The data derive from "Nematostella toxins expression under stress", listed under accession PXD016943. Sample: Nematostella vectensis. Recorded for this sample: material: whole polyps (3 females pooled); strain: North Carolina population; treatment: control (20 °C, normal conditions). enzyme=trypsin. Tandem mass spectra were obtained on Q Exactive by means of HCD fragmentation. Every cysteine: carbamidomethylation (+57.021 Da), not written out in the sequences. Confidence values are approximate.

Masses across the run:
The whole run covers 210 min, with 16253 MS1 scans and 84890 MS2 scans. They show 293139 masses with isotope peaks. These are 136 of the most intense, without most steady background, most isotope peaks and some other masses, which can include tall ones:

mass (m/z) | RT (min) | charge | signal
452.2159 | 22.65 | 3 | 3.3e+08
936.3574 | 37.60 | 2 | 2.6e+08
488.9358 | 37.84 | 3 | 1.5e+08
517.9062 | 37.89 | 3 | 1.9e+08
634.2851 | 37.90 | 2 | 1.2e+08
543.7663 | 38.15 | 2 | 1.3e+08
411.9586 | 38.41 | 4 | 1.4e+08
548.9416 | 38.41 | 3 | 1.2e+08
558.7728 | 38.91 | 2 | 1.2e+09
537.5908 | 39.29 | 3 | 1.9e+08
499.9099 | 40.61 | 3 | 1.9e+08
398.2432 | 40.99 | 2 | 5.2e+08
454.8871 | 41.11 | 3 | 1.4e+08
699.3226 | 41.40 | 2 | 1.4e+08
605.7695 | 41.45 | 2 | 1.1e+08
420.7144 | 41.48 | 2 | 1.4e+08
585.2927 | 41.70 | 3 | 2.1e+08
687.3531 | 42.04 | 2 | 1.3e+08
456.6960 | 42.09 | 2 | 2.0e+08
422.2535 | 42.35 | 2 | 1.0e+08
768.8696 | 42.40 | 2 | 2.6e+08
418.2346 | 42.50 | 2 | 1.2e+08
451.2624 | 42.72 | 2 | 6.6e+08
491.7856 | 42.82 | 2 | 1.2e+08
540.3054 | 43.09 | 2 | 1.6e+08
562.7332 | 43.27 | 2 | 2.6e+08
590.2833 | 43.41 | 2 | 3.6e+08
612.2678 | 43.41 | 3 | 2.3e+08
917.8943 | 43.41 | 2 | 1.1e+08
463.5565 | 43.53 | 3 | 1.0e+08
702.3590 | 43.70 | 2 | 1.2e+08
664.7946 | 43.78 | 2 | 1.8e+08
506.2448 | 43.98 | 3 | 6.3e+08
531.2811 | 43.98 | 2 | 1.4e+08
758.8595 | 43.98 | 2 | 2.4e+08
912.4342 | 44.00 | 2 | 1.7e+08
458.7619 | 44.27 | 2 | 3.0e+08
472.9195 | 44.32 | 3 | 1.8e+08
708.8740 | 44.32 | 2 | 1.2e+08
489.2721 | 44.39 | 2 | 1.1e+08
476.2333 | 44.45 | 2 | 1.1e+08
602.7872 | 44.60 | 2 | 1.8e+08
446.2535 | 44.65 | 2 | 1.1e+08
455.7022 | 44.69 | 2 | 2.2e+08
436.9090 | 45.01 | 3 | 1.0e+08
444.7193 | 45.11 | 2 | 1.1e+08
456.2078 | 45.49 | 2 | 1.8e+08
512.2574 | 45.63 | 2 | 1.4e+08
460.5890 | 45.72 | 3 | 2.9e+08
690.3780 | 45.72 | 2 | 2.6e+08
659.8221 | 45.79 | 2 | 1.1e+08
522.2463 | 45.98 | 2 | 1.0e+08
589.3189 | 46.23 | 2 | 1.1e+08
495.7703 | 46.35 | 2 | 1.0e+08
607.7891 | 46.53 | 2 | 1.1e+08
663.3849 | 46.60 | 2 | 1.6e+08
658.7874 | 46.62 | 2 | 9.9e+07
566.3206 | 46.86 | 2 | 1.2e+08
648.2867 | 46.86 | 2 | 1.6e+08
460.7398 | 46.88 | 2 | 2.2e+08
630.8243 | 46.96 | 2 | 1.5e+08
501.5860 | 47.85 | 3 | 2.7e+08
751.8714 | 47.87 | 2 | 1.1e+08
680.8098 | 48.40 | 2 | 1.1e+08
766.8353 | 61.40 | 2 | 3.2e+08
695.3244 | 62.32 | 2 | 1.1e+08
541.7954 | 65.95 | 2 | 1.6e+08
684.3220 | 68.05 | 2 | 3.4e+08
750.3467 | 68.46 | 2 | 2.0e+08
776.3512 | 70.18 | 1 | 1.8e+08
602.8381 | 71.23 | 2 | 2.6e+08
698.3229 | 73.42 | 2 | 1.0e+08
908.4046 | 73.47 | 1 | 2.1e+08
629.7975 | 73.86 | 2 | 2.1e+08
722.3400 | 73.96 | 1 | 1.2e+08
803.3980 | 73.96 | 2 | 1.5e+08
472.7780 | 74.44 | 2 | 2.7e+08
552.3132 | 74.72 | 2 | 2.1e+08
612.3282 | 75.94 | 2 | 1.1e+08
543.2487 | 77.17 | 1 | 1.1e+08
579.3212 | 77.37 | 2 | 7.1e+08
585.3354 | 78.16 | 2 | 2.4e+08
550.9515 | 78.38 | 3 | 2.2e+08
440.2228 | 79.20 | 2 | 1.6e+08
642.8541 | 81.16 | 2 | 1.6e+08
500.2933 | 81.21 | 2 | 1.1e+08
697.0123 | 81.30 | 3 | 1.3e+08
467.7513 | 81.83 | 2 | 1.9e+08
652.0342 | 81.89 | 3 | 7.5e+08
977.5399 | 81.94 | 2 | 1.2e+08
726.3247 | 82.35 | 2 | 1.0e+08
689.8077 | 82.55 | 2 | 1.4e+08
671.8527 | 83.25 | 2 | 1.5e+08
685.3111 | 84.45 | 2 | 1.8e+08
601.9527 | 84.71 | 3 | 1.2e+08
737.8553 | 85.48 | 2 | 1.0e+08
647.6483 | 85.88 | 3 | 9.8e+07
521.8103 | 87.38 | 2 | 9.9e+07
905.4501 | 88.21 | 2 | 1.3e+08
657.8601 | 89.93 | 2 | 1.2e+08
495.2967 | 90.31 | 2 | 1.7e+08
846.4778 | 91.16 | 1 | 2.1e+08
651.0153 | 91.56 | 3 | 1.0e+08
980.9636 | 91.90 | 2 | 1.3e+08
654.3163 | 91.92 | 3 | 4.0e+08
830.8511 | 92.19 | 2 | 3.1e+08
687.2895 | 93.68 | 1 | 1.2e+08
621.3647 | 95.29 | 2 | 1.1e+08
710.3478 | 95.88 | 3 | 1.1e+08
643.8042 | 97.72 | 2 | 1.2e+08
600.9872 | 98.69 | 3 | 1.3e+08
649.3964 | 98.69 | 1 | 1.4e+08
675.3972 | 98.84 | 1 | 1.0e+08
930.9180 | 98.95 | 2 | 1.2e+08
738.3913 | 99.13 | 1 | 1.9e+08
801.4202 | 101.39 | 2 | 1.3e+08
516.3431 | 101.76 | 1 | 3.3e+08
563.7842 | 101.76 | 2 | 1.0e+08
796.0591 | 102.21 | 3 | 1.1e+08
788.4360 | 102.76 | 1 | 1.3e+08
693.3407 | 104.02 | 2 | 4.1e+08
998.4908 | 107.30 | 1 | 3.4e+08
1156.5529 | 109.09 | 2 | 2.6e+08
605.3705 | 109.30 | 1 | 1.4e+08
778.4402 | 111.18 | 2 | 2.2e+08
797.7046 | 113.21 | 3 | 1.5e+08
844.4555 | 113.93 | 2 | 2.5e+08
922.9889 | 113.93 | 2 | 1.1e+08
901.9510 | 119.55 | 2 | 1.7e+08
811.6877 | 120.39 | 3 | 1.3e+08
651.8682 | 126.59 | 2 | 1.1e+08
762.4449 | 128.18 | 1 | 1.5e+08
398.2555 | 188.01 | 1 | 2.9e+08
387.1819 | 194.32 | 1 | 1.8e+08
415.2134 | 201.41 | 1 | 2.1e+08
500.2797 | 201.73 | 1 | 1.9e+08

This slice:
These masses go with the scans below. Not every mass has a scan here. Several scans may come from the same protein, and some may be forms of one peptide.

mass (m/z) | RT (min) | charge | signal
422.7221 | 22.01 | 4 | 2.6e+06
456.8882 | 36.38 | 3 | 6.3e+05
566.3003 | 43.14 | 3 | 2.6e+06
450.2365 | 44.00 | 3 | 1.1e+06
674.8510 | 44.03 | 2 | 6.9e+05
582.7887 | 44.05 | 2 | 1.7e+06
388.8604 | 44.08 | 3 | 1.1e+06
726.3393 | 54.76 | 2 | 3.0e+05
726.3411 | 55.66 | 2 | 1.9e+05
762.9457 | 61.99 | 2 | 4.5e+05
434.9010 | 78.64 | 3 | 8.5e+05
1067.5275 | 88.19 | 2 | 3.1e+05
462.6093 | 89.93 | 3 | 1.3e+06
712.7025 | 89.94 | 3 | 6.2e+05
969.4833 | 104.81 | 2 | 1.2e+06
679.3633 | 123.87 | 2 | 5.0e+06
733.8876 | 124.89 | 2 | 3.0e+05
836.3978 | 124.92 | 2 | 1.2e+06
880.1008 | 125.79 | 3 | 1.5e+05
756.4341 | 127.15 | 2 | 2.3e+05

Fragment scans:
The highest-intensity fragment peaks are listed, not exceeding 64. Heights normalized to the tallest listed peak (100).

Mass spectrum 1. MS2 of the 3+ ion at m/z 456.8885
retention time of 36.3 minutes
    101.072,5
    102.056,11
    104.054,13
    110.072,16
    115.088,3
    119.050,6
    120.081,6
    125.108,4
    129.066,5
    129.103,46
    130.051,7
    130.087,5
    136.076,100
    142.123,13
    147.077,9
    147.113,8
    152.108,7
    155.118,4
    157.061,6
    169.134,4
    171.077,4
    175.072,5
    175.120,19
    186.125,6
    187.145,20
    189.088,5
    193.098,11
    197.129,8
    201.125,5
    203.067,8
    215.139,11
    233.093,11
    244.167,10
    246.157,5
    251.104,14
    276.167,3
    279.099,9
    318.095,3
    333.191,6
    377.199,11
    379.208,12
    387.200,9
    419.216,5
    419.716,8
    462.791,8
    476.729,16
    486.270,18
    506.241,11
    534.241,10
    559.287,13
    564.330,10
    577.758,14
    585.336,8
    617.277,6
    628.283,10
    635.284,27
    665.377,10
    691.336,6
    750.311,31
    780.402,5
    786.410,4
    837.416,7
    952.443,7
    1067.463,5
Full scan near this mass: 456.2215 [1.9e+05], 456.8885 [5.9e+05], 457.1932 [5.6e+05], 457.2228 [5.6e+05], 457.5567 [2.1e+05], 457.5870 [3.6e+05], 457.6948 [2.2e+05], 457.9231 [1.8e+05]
Match: LTSDDGDTGKGFR
Assignment confidence: high, 99%
Other possibilities: -
From: CUB domain-containing protein (NEMVEDRAFT_v1g35615, A7RKX7)
Peaks accounted for: 187.145 = a2, 175.120 = y1, 476.729 = y9++, 577.758 = y11++, 379.208 = y3, 215.139 = b2, 665.377 = y6, 564.330 = y5, 534.241 = y10++, 628.283 = y12++, 197.129 = b2-H2O, 952.443 = y9, 837.416 = y8, 333.191 = y6++, 120.081 = imm. F, 419.216 = y8++, 780.402 = y7, 318.095 = SDD internal

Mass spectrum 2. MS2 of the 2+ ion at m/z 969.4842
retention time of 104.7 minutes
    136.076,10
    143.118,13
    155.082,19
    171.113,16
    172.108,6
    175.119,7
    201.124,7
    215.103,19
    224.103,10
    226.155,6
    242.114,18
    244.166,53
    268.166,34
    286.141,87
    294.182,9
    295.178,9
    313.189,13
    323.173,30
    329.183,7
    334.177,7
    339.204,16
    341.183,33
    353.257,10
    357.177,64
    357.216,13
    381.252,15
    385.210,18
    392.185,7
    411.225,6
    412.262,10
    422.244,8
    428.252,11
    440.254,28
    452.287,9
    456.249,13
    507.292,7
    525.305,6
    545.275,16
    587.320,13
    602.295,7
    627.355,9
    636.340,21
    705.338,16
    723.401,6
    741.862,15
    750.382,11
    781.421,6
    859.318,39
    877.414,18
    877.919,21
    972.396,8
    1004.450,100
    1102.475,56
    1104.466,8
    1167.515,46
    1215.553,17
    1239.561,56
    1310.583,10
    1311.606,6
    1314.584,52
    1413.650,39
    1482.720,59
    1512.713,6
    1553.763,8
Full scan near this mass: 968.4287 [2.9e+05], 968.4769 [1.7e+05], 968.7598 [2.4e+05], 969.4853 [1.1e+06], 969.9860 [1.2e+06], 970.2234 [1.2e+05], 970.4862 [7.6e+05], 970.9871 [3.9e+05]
Match: ALPGSVVFYPSDAVACER
Assignment confidence: high, 99%
Other possibilities: -
From: transketolase (NEMVEDRAFT_v1g87200, A7RMW9)
Peaks accounted for: 1004.450 = y9, 286.141 = DAV internal, 357.177 = DAVA internal, 1314.584 = y11, 1167.515 = y10, 1413.650 = y12, 268.166 = LPG internal, 341.183 = PGSV internal, 440.254 = PGSVV internal, 877.919 = y16++ 13C, 242.114 = PGS internal, 877.414 = y16++, 339.204 = b4, 705.338 = y6, 587.320 = PGSVVF internal, 224.103 = PGS-H2O internal, 136.076 = imm. Y, 175.119 = y1, 507.292 = b6-H2O, 525.305 = b6, 1512.713 = y13

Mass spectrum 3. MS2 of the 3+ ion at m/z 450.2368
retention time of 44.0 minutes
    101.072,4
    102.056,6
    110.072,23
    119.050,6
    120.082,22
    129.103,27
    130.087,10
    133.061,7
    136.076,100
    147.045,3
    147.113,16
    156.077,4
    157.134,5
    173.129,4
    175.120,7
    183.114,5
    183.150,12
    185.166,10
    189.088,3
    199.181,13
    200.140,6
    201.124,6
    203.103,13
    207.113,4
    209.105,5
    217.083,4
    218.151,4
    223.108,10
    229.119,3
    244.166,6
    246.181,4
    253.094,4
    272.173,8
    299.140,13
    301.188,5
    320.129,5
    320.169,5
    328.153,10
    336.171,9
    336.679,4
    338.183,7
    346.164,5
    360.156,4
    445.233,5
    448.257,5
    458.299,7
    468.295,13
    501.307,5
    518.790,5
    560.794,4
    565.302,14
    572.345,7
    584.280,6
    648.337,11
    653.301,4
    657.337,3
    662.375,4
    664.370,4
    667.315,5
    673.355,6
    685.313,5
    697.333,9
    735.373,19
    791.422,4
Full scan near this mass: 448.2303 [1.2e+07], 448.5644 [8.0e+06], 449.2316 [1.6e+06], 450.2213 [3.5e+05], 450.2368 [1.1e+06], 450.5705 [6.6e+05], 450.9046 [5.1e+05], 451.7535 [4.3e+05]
Match: IDSELEGHPVPR
Assignment confidence: fairly high, 90%
Other possibilities: -
From: transketolase (NEMVEDRAFT_v1g87200, A7RMW9)
Peaks accounted for: 110.072 = imm. H, 468.295 = y4, 272.173 = y2, 175.120 = y1, 102.056 = imm. E, 201.124 = a2, 791.422 = y7, 662.375 = y6, 560.794 = y10++, 229.119 = b2

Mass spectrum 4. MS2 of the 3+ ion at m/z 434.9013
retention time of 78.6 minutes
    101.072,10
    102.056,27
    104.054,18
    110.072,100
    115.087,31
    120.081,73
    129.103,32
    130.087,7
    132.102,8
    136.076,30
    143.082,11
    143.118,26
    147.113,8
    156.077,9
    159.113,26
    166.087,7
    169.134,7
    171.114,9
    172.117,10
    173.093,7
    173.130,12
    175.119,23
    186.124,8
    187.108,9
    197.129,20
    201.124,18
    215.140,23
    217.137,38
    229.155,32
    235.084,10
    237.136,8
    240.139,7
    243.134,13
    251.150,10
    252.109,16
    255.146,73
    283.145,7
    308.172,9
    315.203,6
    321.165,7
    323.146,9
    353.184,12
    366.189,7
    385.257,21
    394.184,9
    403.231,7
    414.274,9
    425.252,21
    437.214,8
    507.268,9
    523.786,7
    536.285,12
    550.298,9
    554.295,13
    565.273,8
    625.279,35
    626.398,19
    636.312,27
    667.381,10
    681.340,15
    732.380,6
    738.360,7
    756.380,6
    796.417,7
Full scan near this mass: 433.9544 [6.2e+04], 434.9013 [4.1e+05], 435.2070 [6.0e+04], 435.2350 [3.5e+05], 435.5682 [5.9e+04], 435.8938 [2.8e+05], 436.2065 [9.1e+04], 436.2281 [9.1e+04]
Match: AANHLELEGIHV
Assignment confidence: high, 99%
Other possibilities: -
From: transketolase (NEMVEDRAFT_v1g87200, A7RMW9)
Peaks accounted for: 110.072 = imm. H, 255.146 = y2, 115.087 = a2, 636.312 = b6, 102.056 = imm. E, 425.252 = y4, 554.295 = y5, 536.285 = y5-H2O, 143.082 = b2, 667.381 = y6, 507.268 = b5, 323.146 = ANH internal, 394.184 = b4, 308.172 = GIH internal, 437.214 = EGIH internal, 237.136 = y2-H2O, 796.417 = y7, 523.786 = y9++, 366.189 = a4

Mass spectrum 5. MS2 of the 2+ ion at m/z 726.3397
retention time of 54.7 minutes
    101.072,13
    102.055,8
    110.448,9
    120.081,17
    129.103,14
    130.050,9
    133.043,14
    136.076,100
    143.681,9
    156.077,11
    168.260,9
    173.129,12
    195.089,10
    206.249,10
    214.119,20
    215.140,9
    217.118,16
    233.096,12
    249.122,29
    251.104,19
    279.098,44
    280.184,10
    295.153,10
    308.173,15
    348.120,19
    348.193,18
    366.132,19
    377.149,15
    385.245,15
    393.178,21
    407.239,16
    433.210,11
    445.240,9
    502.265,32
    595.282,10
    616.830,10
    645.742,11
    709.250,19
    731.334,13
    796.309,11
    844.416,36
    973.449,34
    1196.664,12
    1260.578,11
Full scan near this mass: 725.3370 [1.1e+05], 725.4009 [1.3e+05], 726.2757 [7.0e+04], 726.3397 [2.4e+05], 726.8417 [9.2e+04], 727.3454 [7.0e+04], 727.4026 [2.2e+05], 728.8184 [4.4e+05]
Match: YDSLEINDGPNSK
Assignment confidence: high, 99%
Other possibilities: -
From: CUB domain-containing protein (NEMVEDRAFT_v1g35615, A7RKX7)
Peaks accounted for: 136.076 = imm. Y, 279.098 = b2, 844.416 = y8, 973.449 = y9, 502.265 = y5, 366.132 = b3, 251.104 = a2, 348.120 = b3-H2O, 348.193 = y3, 217.118 = y2-NH3, 129.103 = y1-H2O, 731.334 = y7, 445.240 = y4, 102.055 = imm. E

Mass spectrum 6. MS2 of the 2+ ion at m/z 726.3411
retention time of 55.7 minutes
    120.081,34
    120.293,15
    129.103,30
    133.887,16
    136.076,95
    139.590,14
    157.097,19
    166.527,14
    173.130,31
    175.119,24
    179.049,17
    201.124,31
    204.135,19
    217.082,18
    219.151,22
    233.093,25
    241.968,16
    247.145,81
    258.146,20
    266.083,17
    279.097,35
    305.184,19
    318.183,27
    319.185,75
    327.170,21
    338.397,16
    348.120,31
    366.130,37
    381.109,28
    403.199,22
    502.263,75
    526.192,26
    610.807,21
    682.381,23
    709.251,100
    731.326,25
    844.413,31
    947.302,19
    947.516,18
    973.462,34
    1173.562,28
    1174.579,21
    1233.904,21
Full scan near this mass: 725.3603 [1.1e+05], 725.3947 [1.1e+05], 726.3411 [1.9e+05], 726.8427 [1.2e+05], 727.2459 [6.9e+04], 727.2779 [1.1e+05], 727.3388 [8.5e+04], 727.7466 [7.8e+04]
Same precursor as scan 5. Shared peaks include that scan's b2, b3, y5, y7, y8 and y9.
Match: YDSLEINDGPNSK
Assignment confidence: high, 99%
Other possibilities: -
From: CUB domain-containing protein (NEMVEDRAFT_v1g35615, A7RKX7)
Peaks accounted for: 136.076 = imm. Y, 502.263 = y5, 366.130 = b3, 279.097 = b2, 973.462 = y9, 844.413 = y8, 348.120 = b3-H2O, 129.103 = y1-H2O, 1173.562 = y11, 731.326 = y7

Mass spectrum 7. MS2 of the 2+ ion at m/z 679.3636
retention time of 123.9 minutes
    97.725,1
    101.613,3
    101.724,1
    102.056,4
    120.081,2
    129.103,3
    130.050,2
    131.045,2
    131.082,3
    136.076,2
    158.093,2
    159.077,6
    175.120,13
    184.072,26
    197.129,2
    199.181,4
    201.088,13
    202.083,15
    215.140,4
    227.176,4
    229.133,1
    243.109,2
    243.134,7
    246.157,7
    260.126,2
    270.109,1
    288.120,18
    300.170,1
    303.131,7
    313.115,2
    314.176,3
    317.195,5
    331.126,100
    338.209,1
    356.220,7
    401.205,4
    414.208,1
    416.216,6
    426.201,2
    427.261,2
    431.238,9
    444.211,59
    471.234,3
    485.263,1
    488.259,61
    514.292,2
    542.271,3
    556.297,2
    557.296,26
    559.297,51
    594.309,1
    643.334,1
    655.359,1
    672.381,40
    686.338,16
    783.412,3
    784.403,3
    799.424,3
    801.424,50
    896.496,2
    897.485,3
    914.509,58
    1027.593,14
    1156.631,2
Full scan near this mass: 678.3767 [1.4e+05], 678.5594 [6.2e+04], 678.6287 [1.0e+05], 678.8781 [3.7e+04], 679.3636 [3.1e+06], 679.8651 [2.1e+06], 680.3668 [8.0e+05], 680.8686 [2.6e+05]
Match: no confident match

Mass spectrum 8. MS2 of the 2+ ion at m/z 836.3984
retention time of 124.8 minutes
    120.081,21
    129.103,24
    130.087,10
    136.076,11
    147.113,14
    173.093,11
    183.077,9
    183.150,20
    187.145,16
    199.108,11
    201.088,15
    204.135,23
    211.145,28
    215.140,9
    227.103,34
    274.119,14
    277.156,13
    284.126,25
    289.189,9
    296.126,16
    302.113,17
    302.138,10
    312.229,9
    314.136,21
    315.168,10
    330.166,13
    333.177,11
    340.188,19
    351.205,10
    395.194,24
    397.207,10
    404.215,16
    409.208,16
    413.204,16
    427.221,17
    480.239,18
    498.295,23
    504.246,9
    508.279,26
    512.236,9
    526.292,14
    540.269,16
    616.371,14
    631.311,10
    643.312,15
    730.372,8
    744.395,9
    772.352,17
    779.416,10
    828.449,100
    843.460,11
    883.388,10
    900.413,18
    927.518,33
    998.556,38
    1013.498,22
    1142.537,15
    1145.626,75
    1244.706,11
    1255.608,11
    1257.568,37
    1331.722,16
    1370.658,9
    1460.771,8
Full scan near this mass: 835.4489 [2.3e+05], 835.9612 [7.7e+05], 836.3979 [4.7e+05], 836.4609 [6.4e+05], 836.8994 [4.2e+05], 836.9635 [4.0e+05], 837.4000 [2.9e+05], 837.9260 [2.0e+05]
Match: EATLDELQEYFEGK
Assignment confidence: high, 99%
Other possibilities: -
From: Uncharacterized protein (NEMVEDRAFT_v1g236578, A7RRT7)
Peaks accounted for: 1257.568 = y10, 284.126 = b3-H2O, 129.103 = y1-H2O, 204.135 = y2, 1013.498 = y8, 120.081 = imm. F, 900.413 = y7, 772.352 = y6, 1142.537 = y9, 643.312 = y5, 201.088 = b2, 147.113 = y1, 330.166 = TLD internal, 136.076 = imm. Y, 173.093 = a2, 333.177 = y3, 397.207 = b4-H2O, 302.138 = b3, 130.087 = y1-NH3, 315.168 = y3-H2O, 512.236 = b5-H2O, 1370.658 = y11, 183.077 = b2-H2O

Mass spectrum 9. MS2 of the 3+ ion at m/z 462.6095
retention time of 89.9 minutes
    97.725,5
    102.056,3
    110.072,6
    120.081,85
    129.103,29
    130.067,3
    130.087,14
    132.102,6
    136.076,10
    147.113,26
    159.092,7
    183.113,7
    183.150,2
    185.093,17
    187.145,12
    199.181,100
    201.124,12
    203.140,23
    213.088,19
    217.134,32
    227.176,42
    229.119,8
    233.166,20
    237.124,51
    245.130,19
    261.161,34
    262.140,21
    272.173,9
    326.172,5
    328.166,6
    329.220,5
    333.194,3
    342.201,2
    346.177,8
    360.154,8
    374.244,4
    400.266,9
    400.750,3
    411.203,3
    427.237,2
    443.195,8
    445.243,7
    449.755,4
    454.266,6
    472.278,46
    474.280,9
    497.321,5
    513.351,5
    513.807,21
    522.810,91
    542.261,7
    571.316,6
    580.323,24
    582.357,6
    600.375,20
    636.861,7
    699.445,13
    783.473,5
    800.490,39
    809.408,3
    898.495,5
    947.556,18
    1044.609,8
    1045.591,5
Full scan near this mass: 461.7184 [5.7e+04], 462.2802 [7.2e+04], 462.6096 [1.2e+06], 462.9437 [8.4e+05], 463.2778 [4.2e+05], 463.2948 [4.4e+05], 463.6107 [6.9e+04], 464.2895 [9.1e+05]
Match: ILDPFTVKPIDK
Assignment confidence: high, 99%
Other possibilities: -
From: transketolase (NEMVEDRAFT_v1g87200, A7RMW9)
Peaks accounted for: 199.181 = a2, 522.810 = y9++, 120.081 = imm. F, 472.278 = y4, 227.176 = b2, 800.490 = y7, 217.134 = PF-CO internal, 129.103 = y1-H2O, 147.113 = y1, 580.323 = y10++, 513.807 = y9-H2O++, 262.140 = y2, 600.375 = y5, 213.088 = DP internal, 245.130 = PF internal, 947.556 = y8, 185.093 = DP-CO internal, 130.087 = y1-NH3, 699.445 = y6, 201.124 = TV internal, 474.280 = y8++, 346.177 = PFT internal, 1044.609 = y9, 360.154 = DPF internal, 229.119 = LD internal, 183.113 = TV-H2O internal, 445.243 = PFTV internal, 636.861 = y11++, 571.316 = y10-H2O++, 328.166 = PFT-H2O internal, 582.357 = y5-H2O, 454.266 = y4-H2O, 326.172 = LDP internal, 783.473 = y7-NH3, 329.220 = TVK internal, 400.750 = y7++, 342.201 = b3

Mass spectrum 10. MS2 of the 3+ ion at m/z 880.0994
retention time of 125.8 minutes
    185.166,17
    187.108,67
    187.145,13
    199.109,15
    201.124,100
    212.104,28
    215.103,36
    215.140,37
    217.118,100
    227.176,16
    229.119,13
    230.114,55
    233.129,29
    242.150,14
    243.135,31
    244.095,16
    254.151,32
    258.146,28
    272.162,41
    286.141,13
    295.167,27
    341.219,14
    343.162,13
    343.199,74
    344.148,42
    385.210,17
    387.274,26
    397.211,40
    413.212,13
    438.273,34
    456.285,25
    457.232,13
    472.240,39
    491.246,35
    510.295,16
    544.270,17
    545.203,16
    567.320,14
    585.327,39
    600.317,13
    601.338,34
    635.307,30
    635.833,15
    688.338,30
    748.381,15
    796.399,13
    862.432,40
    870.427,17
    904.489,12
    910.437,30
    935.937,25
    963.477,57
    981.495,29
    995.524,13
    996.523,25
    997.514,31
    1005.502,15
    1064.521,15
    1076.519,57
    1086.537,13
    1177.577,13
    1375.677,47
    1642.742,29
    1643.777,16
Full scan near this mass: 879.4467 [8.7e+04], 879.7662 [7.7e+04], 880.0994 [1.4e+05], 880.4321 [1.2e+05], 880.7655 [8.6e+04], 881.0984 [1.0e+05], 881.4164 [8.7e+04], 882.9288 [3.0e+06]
Match: GTLTSPNFPSPYPTDVTCEWVIR picked at isotope +1
Assignment confidence: fairly high, 85%
Other possibilities: -
From: CUB domain-containing protein (NEMVEDRAFT_v1g35615, A7RKX7)
Peaks accounted for: 963.477 = y7, 1375.677 = y11, 272.162 = b3, 862.432 = y6, 254.151 = b3-H2O, 688.338 = y11++, 910.437 = y15++, 387.274 = y3, 1177.577 = y9

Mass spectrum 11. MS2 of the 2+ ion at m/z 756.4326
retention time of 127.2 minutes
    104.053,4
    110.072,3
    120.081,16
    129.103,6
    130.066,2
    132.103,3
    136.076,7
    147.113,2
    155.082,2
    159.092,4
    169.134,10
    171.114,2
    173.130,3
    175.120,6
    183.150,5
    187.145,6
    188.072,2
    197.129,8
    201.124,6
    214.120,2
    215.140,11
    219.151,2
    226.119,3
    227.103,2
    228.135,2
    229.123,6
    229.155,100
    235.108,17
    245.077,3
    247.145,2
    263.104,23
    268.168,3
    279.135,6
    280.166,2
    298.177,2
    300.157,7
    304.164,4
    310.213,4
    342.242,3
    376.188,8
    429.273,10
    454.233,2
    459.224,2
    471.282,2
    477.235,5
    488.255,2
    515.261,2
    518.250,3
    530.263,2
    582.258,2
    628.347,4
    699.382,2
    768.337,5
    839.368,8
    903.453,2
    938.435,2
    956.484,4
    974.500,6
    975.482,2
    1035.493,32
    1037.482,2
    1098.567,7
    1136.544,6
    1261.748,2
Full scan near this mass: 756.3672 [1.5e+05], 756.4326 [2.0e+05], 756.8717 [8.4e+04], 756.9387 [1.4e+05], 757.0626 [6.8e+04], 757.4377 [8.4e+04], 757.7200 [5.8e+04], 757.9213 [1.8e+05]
Match: FVQGTIAEGAPVIPI
Assignment confidence: fairly high, 90%
Other possibilities: -
From: protein-synthesizing GTPase (NEMVEDRAFT_v1g187927, A7SBR9)
Peaks accounted for: 229.155 = y2, 120.081 = imm. F, 974.500 = b10, 956.484 = b10-H2O, 310.213 = PVI internal, 628.347 = b6-H2O, 342.242 = y3, 268.168 = APV internal, 132.103 = y1, 226.119 = GAP internal, 903.453 = b9, 219.151 = a2, 247.145 = b2, 515.261 = b5-H2O, 699.382 = b7-H2O

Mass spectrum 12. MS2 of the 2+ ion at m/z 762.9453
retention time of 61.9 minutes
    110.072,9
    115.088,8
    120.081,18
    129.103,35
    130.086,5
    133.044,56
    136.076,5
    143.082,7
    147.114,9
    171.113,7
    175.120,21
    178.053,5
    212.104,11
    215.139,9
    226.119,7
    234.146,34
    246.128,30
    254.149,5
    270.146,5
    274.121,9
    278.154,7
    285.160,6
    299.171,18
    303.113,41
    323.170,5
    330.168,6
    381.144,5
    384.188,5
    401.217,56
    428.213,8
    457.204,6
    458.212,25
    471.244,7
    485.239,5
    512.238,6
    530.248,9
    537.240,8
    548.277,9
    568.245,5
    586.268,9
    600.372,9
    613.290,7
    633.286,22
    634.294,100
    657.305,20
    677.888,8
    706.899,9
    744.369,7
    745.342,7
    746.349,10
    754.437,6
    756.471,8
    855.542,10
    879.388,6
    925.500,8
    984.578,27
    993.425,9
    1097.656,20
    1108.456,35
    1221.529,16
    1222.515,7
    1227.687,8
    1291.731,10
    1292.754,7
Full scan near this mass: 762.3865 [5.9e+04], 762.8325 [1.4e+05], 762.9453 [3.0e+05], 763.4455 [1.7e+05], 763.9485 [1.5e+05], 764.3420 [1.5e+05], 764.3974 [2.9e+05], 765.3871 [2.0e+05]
Match: IGQEIEVRPGIVSK
Assignment confidence: high, 99%
Other possibilities: -
From: protein-synthesizing GTPase (NEMVEDRAFT_v1g187927, A7SBR9)
Peaks accounted for: 129.103 = y1-H2O, 234.146 = y2, 984.578 = y9, 1097.656 = y10, 299.171 = b3, 855.542 = y8, 1291.731 = b12, 600.372 = y6, 147.114 = y1, 756.471 = y7, 428.213 = b4, 925.500 = b8, 677.888 = y12++, 171.113 = b2, 471.244 = EIEV internal, 754.437 = prec-NH3++, 130.086 = y1-NH3

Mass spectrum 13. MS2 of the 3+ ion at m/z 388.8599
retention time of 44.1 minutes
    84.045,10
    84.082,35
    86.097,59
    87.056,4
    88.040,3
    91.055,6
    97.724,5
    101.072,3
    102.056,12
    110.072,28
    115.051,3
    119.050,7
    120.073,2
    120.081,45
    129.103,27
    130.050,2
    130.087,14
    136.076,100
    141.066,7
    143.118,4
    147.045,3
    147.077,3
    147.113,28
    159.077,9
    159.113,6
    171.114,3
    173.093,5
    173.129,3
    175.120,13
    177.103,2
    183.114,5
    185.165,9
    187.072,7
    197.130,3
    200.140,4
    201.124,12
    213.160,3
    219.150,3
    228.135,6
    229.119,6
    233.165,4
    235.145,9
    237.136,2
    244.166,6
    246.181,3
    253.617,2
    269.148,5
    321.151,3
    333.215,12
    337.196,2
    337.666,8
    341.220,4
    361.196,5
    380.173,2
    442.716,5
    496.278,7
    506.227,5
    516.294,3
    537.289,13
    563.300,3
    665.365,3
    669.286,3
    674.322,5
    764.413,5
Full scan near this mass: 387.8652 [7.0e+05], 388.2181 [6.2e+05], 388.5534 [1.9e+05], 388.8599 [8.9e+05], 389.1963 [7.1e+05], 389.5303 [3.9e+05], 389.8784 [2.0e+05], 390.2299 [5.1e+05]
Match: FKDDYYSVK
Assignment confidence: high, 98%
Other possibilities: -
From: Uncharacterized protein (NEMVEDRAFT_v1g236578, A7RRT7)
Peaks accounted for: 136.076 = imm. Y, 120.081 = imm. F, 84.082 = imm. K-NH3, 147.113 = y1, 129.103 = y1-H2O, 130.087 = y1-NH3, 333.215 = y3, 496.278 = y4, 506.227 = b4, 669.286 = b5, 246.181 = y2, 88.040 = imm. D, 253.617 = b4++

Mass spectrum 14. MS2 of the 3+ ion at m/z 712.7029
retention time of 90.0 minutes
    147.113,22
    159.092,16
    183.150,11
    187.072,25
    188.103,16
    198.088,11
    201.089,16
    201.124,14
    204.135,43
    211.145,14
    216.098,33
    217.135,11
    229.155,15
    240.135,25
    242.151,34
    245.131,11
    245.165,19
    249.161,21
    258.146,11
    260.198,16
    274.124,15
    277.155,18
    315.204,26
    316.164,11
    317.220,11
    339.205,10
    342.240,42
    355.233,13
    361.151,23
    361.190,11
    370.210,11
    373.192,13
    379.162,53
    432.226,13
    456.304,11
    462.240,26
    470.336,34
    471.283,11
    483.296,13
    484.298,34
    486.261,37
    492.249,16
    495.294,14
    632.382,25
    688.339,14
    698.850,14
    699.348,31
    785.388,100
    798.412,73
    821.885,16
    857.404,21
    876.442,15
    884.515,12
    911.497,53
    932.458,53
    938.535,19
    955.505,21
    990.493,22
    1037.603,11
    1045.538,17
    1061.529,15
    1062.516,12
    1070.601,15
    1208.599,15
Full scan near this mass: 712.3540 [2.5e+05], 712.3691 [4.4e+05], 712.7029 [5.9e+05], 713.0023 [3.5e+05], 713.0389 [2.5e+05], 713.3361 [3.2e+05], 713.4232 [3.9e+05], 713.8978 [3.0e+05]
Match: ATRPDSAVIYANDEPFAIGK picked at isotope +1
Assignment confidence: high, 99%
Other possibilities: -
From: transketolase (NEMVEDRAFT_v1g87200, A7RMW9)
Peaks accounted for: 798.412 = b8, 911.497 = b9, 204.135 = y2, 242.151 = AIG internal, 699.348 = b7, 632.382 = y6, 240.135 = SAV-H2O internal, 990.493 = y9, 147.113 = y1, 876.442 = y8, 1061.529 = y10, 258.146 = SAV internal, 317.220 = y3

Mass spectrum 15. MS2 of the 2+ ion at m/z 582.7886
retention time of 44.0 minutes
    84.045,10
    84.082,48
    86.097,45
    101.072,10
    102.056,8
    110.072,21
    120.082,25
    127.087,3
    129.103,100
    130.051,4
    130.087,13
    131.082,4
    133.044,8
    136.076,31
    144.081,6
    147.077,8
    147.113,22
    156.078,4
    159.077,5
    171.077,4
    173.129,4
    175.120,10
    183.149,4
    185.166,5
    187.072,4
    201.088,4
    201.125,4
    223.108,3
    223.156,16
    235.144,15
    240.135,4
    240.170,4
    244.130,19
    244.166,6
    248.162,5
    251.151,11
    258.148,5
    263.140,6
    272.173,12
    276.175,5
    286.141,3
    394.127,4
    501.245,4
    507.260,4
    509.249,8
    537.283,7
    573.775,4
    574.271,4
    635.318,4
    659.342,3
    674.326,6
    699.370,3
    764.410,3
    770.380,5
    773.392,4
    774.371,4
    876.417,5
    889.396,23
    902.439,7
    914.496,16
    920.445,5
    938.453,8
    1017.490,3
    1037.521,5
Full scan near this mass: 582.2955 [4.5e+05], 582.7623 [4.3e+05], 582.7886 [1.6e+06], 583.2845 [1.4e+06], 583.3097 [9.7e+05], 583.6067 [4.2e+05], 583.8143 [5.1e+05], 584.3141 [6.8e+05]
Match: FKDDYYSVK
Assignment confidence: high, 99%
Other possibilities: -
From: Uncharacterized protein (NEMVEDRAFT_v1g236578, A7RRT7)
Peaks accounted for: 129.103 = y1-H2O, 84.082 = imm. K-NH3, 136.076 = imm. Y, 120.082 = imm. F, 889.396 = y7, 147.113 = y1, 130.087 = y1-NH3, 509.249 = y8++, 774.371 = y6, 574.271 = prec-NH3++, 394.127 = DDY internal, 573.775 = prec-H2O++, 659.342 = y5, 1017.490 = y8

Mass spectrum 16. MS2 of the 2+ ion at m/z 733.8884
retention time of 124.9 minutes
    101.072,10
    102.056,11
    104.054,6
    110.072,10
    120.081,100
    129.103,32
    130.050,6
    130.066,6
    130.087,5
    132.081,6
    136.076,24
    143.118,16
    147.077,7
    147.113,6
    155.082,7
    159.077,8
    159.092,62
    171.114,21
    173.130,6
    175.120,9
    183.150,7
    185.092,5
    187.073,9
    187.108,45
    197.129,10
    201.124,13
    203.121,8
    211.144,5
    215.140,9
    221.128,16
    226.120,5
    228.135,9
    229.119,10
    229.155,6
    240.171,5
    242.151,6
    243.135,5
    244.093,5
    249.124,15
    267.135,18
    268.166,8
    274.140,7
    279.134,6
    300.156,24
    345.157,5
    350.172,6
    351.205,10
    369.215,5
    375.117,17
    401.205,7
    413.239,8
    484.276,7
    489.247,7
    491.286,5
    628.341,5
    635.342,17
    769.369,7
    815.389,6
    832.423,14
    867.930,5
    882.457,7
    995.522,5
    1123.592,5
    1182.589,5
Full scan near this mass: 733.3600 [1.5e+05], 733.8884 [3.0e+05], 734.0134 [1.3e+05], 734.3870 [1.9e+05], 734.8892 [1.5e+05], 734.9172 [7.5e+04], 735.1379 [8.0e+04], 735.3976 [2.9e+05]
Match: AVELAANYPGITFT
Assignment confidence: fairly high, 85%
Other possibilities: -
From: transketolase (NEMVEDRAFT_v1g87200, A7RMW9)
Peaks accounted for: 120.081 = imm. F, 300.156 = b3, 136.076 = imm. Y, 171.114 = b2, 267.135 = y2, 635.342 = y6, 143.118 = a2, 249.124 = y2-H2O, 832.423 = b8, 102.056 = y1-H2O, 268.166 = PGI internal, 413.239 = b4, 484.276 = b5, 350.172 = y3-H2O, 815.389 = b8-NH3, 369.215 = PGIT internal

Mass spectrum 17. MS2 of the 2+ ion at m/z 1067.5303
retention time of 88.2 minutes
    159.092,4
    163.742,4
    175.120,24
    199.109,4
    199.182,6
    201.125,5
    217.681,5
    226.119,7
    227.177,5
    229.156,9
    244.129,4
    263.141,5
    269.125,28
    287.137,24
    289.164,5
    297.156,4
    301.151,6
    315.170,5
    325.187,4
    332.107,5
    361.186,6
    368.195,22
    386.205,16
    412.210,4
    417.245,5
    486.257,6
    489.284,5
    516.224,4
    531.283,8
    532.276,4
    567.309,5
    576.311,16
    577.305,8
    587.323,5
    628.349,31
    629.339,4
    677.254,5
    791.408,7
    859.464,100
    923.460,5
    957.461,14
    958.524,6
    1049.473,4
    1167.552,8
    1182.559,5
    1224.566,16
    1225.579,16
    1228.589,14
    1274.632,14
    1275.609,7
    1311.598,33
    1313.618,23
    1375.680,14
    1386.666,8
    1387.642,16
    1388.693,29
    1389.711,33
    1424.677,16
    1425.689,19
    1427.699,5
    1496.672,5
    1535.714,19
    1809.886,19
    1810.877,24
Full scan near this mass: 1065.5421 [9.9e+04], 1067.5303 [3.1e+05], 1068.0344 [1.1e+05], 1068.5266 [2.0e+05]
Match: LLSEGVCTSDNVPSVSSINR
Assignment confidence: high, 99%
Other possibilities: -
From: Uncharacterized protein (NEMVEDRAFT_v1g239535, A7RN74)
Peaks accounted for: 859.464 = y8, 175.120 = y1, 1535.714 = y14, 576.311 = y5, 1274.632 = y12, 1375.680 = y13, 1275.609 = b12, 958.524 = y9, 199.182 = a2, 489.284 = y4, 289.164 = y2, 227.177 = b2

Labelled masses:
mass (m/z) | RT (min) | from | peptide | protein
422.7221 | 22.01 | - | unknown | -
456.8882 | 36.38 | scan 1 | LTSDDGDTGKGFR | CUB domain-containing protein (A7RKX7)
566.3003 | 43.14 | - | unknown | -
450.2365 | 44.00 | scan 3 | IDSELEGHPVPR | transketolase (A7RMW9)
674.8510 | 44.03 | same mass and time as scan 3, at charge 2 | IDSELEGHPVPR | transketolase (A7RMW9)
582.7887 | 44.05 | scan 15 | FKDDYYSVK | Uncharacterized protein (A7RRT7)
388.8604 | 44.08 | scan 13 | FKDDYYSVK | Uncharacterized protein (A7RRT7)
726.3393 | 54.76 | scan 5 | YDSLEINDGPNSK | CUB domain-containing protein (A7RKX7)
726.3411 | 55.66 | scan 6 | YDSLEINDGPNSK | CUB domain-containing protein (A7RKX7)
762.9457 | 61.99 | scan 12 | IGQEIEVRPGIVSK | protein-synthesizing GTPase (A7SBR9)
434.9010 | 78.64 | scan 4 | AANHLELEGIHV | transketolase (A7RMW9)
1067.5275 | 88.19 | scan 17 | LLSEGVCTSDNVPSVSSINR | Uncharacterized protein (A7RN74)
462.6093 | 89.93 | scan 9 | ILDPFTVKPIDK | transketolase (A7RMW9)
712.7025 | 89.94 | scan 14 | ATRPDSAVIYANDEPFAIGK picked at isotope +1 | transketolase (A7RMW9)
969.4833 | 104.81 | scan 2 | ALPGSVVFYPSDAVACER | transketolase (A7RMW9)
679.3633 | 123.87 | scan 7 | unknown | -
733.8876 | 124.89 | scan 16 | AVELAANYPGITFT | transketolase (A7RMW9)
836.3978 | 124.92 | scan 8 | EATLDELQEYFEGK | Uncharacterized protein (A7RRT7)
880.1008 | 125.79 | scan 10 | GTLTSPNFPSPYPTDVTCEWVIR picked at isotope +1 | CUB domain-containing protein (A7RKX7)
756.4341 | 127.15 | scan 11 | FVQGTIAEGAPVIPI | protein-synthesizing GTPase (A7SBR9)

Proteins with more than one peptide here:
- Scans 1, 5, 6 and 10: 3 peptides of CUB domain-containing protein (NEMVEDRAFT_v1g35615, A7RKX7). These scans cover residues 12-34, 58-70 and 98-110 of its 233 residues.
- Scans 2, 3, 4, 9, 14 and 16: 6 peptides of transketolase (NEMVEDRAFT_v1g87200, A7RMW9). These scans cover residues 103-114, 442-473, 475-494, 521-532 and 534-545 of its 624 residues.
- Scans 8, 13 and 15: 2 peptides of Uncharacterized protein (NEMVEDRAFT_v1g236578, A7RRT7). These scans cover residues 127-140 and 191-199 of its 386 residues.
- Scans 11 and 12: 2 peptides of protein-synthesizing GTPase (NEMVEDRAFT_v1g187927, A7SBR9). These scans cover residues 207-221 and 287-300 of its 466 residues.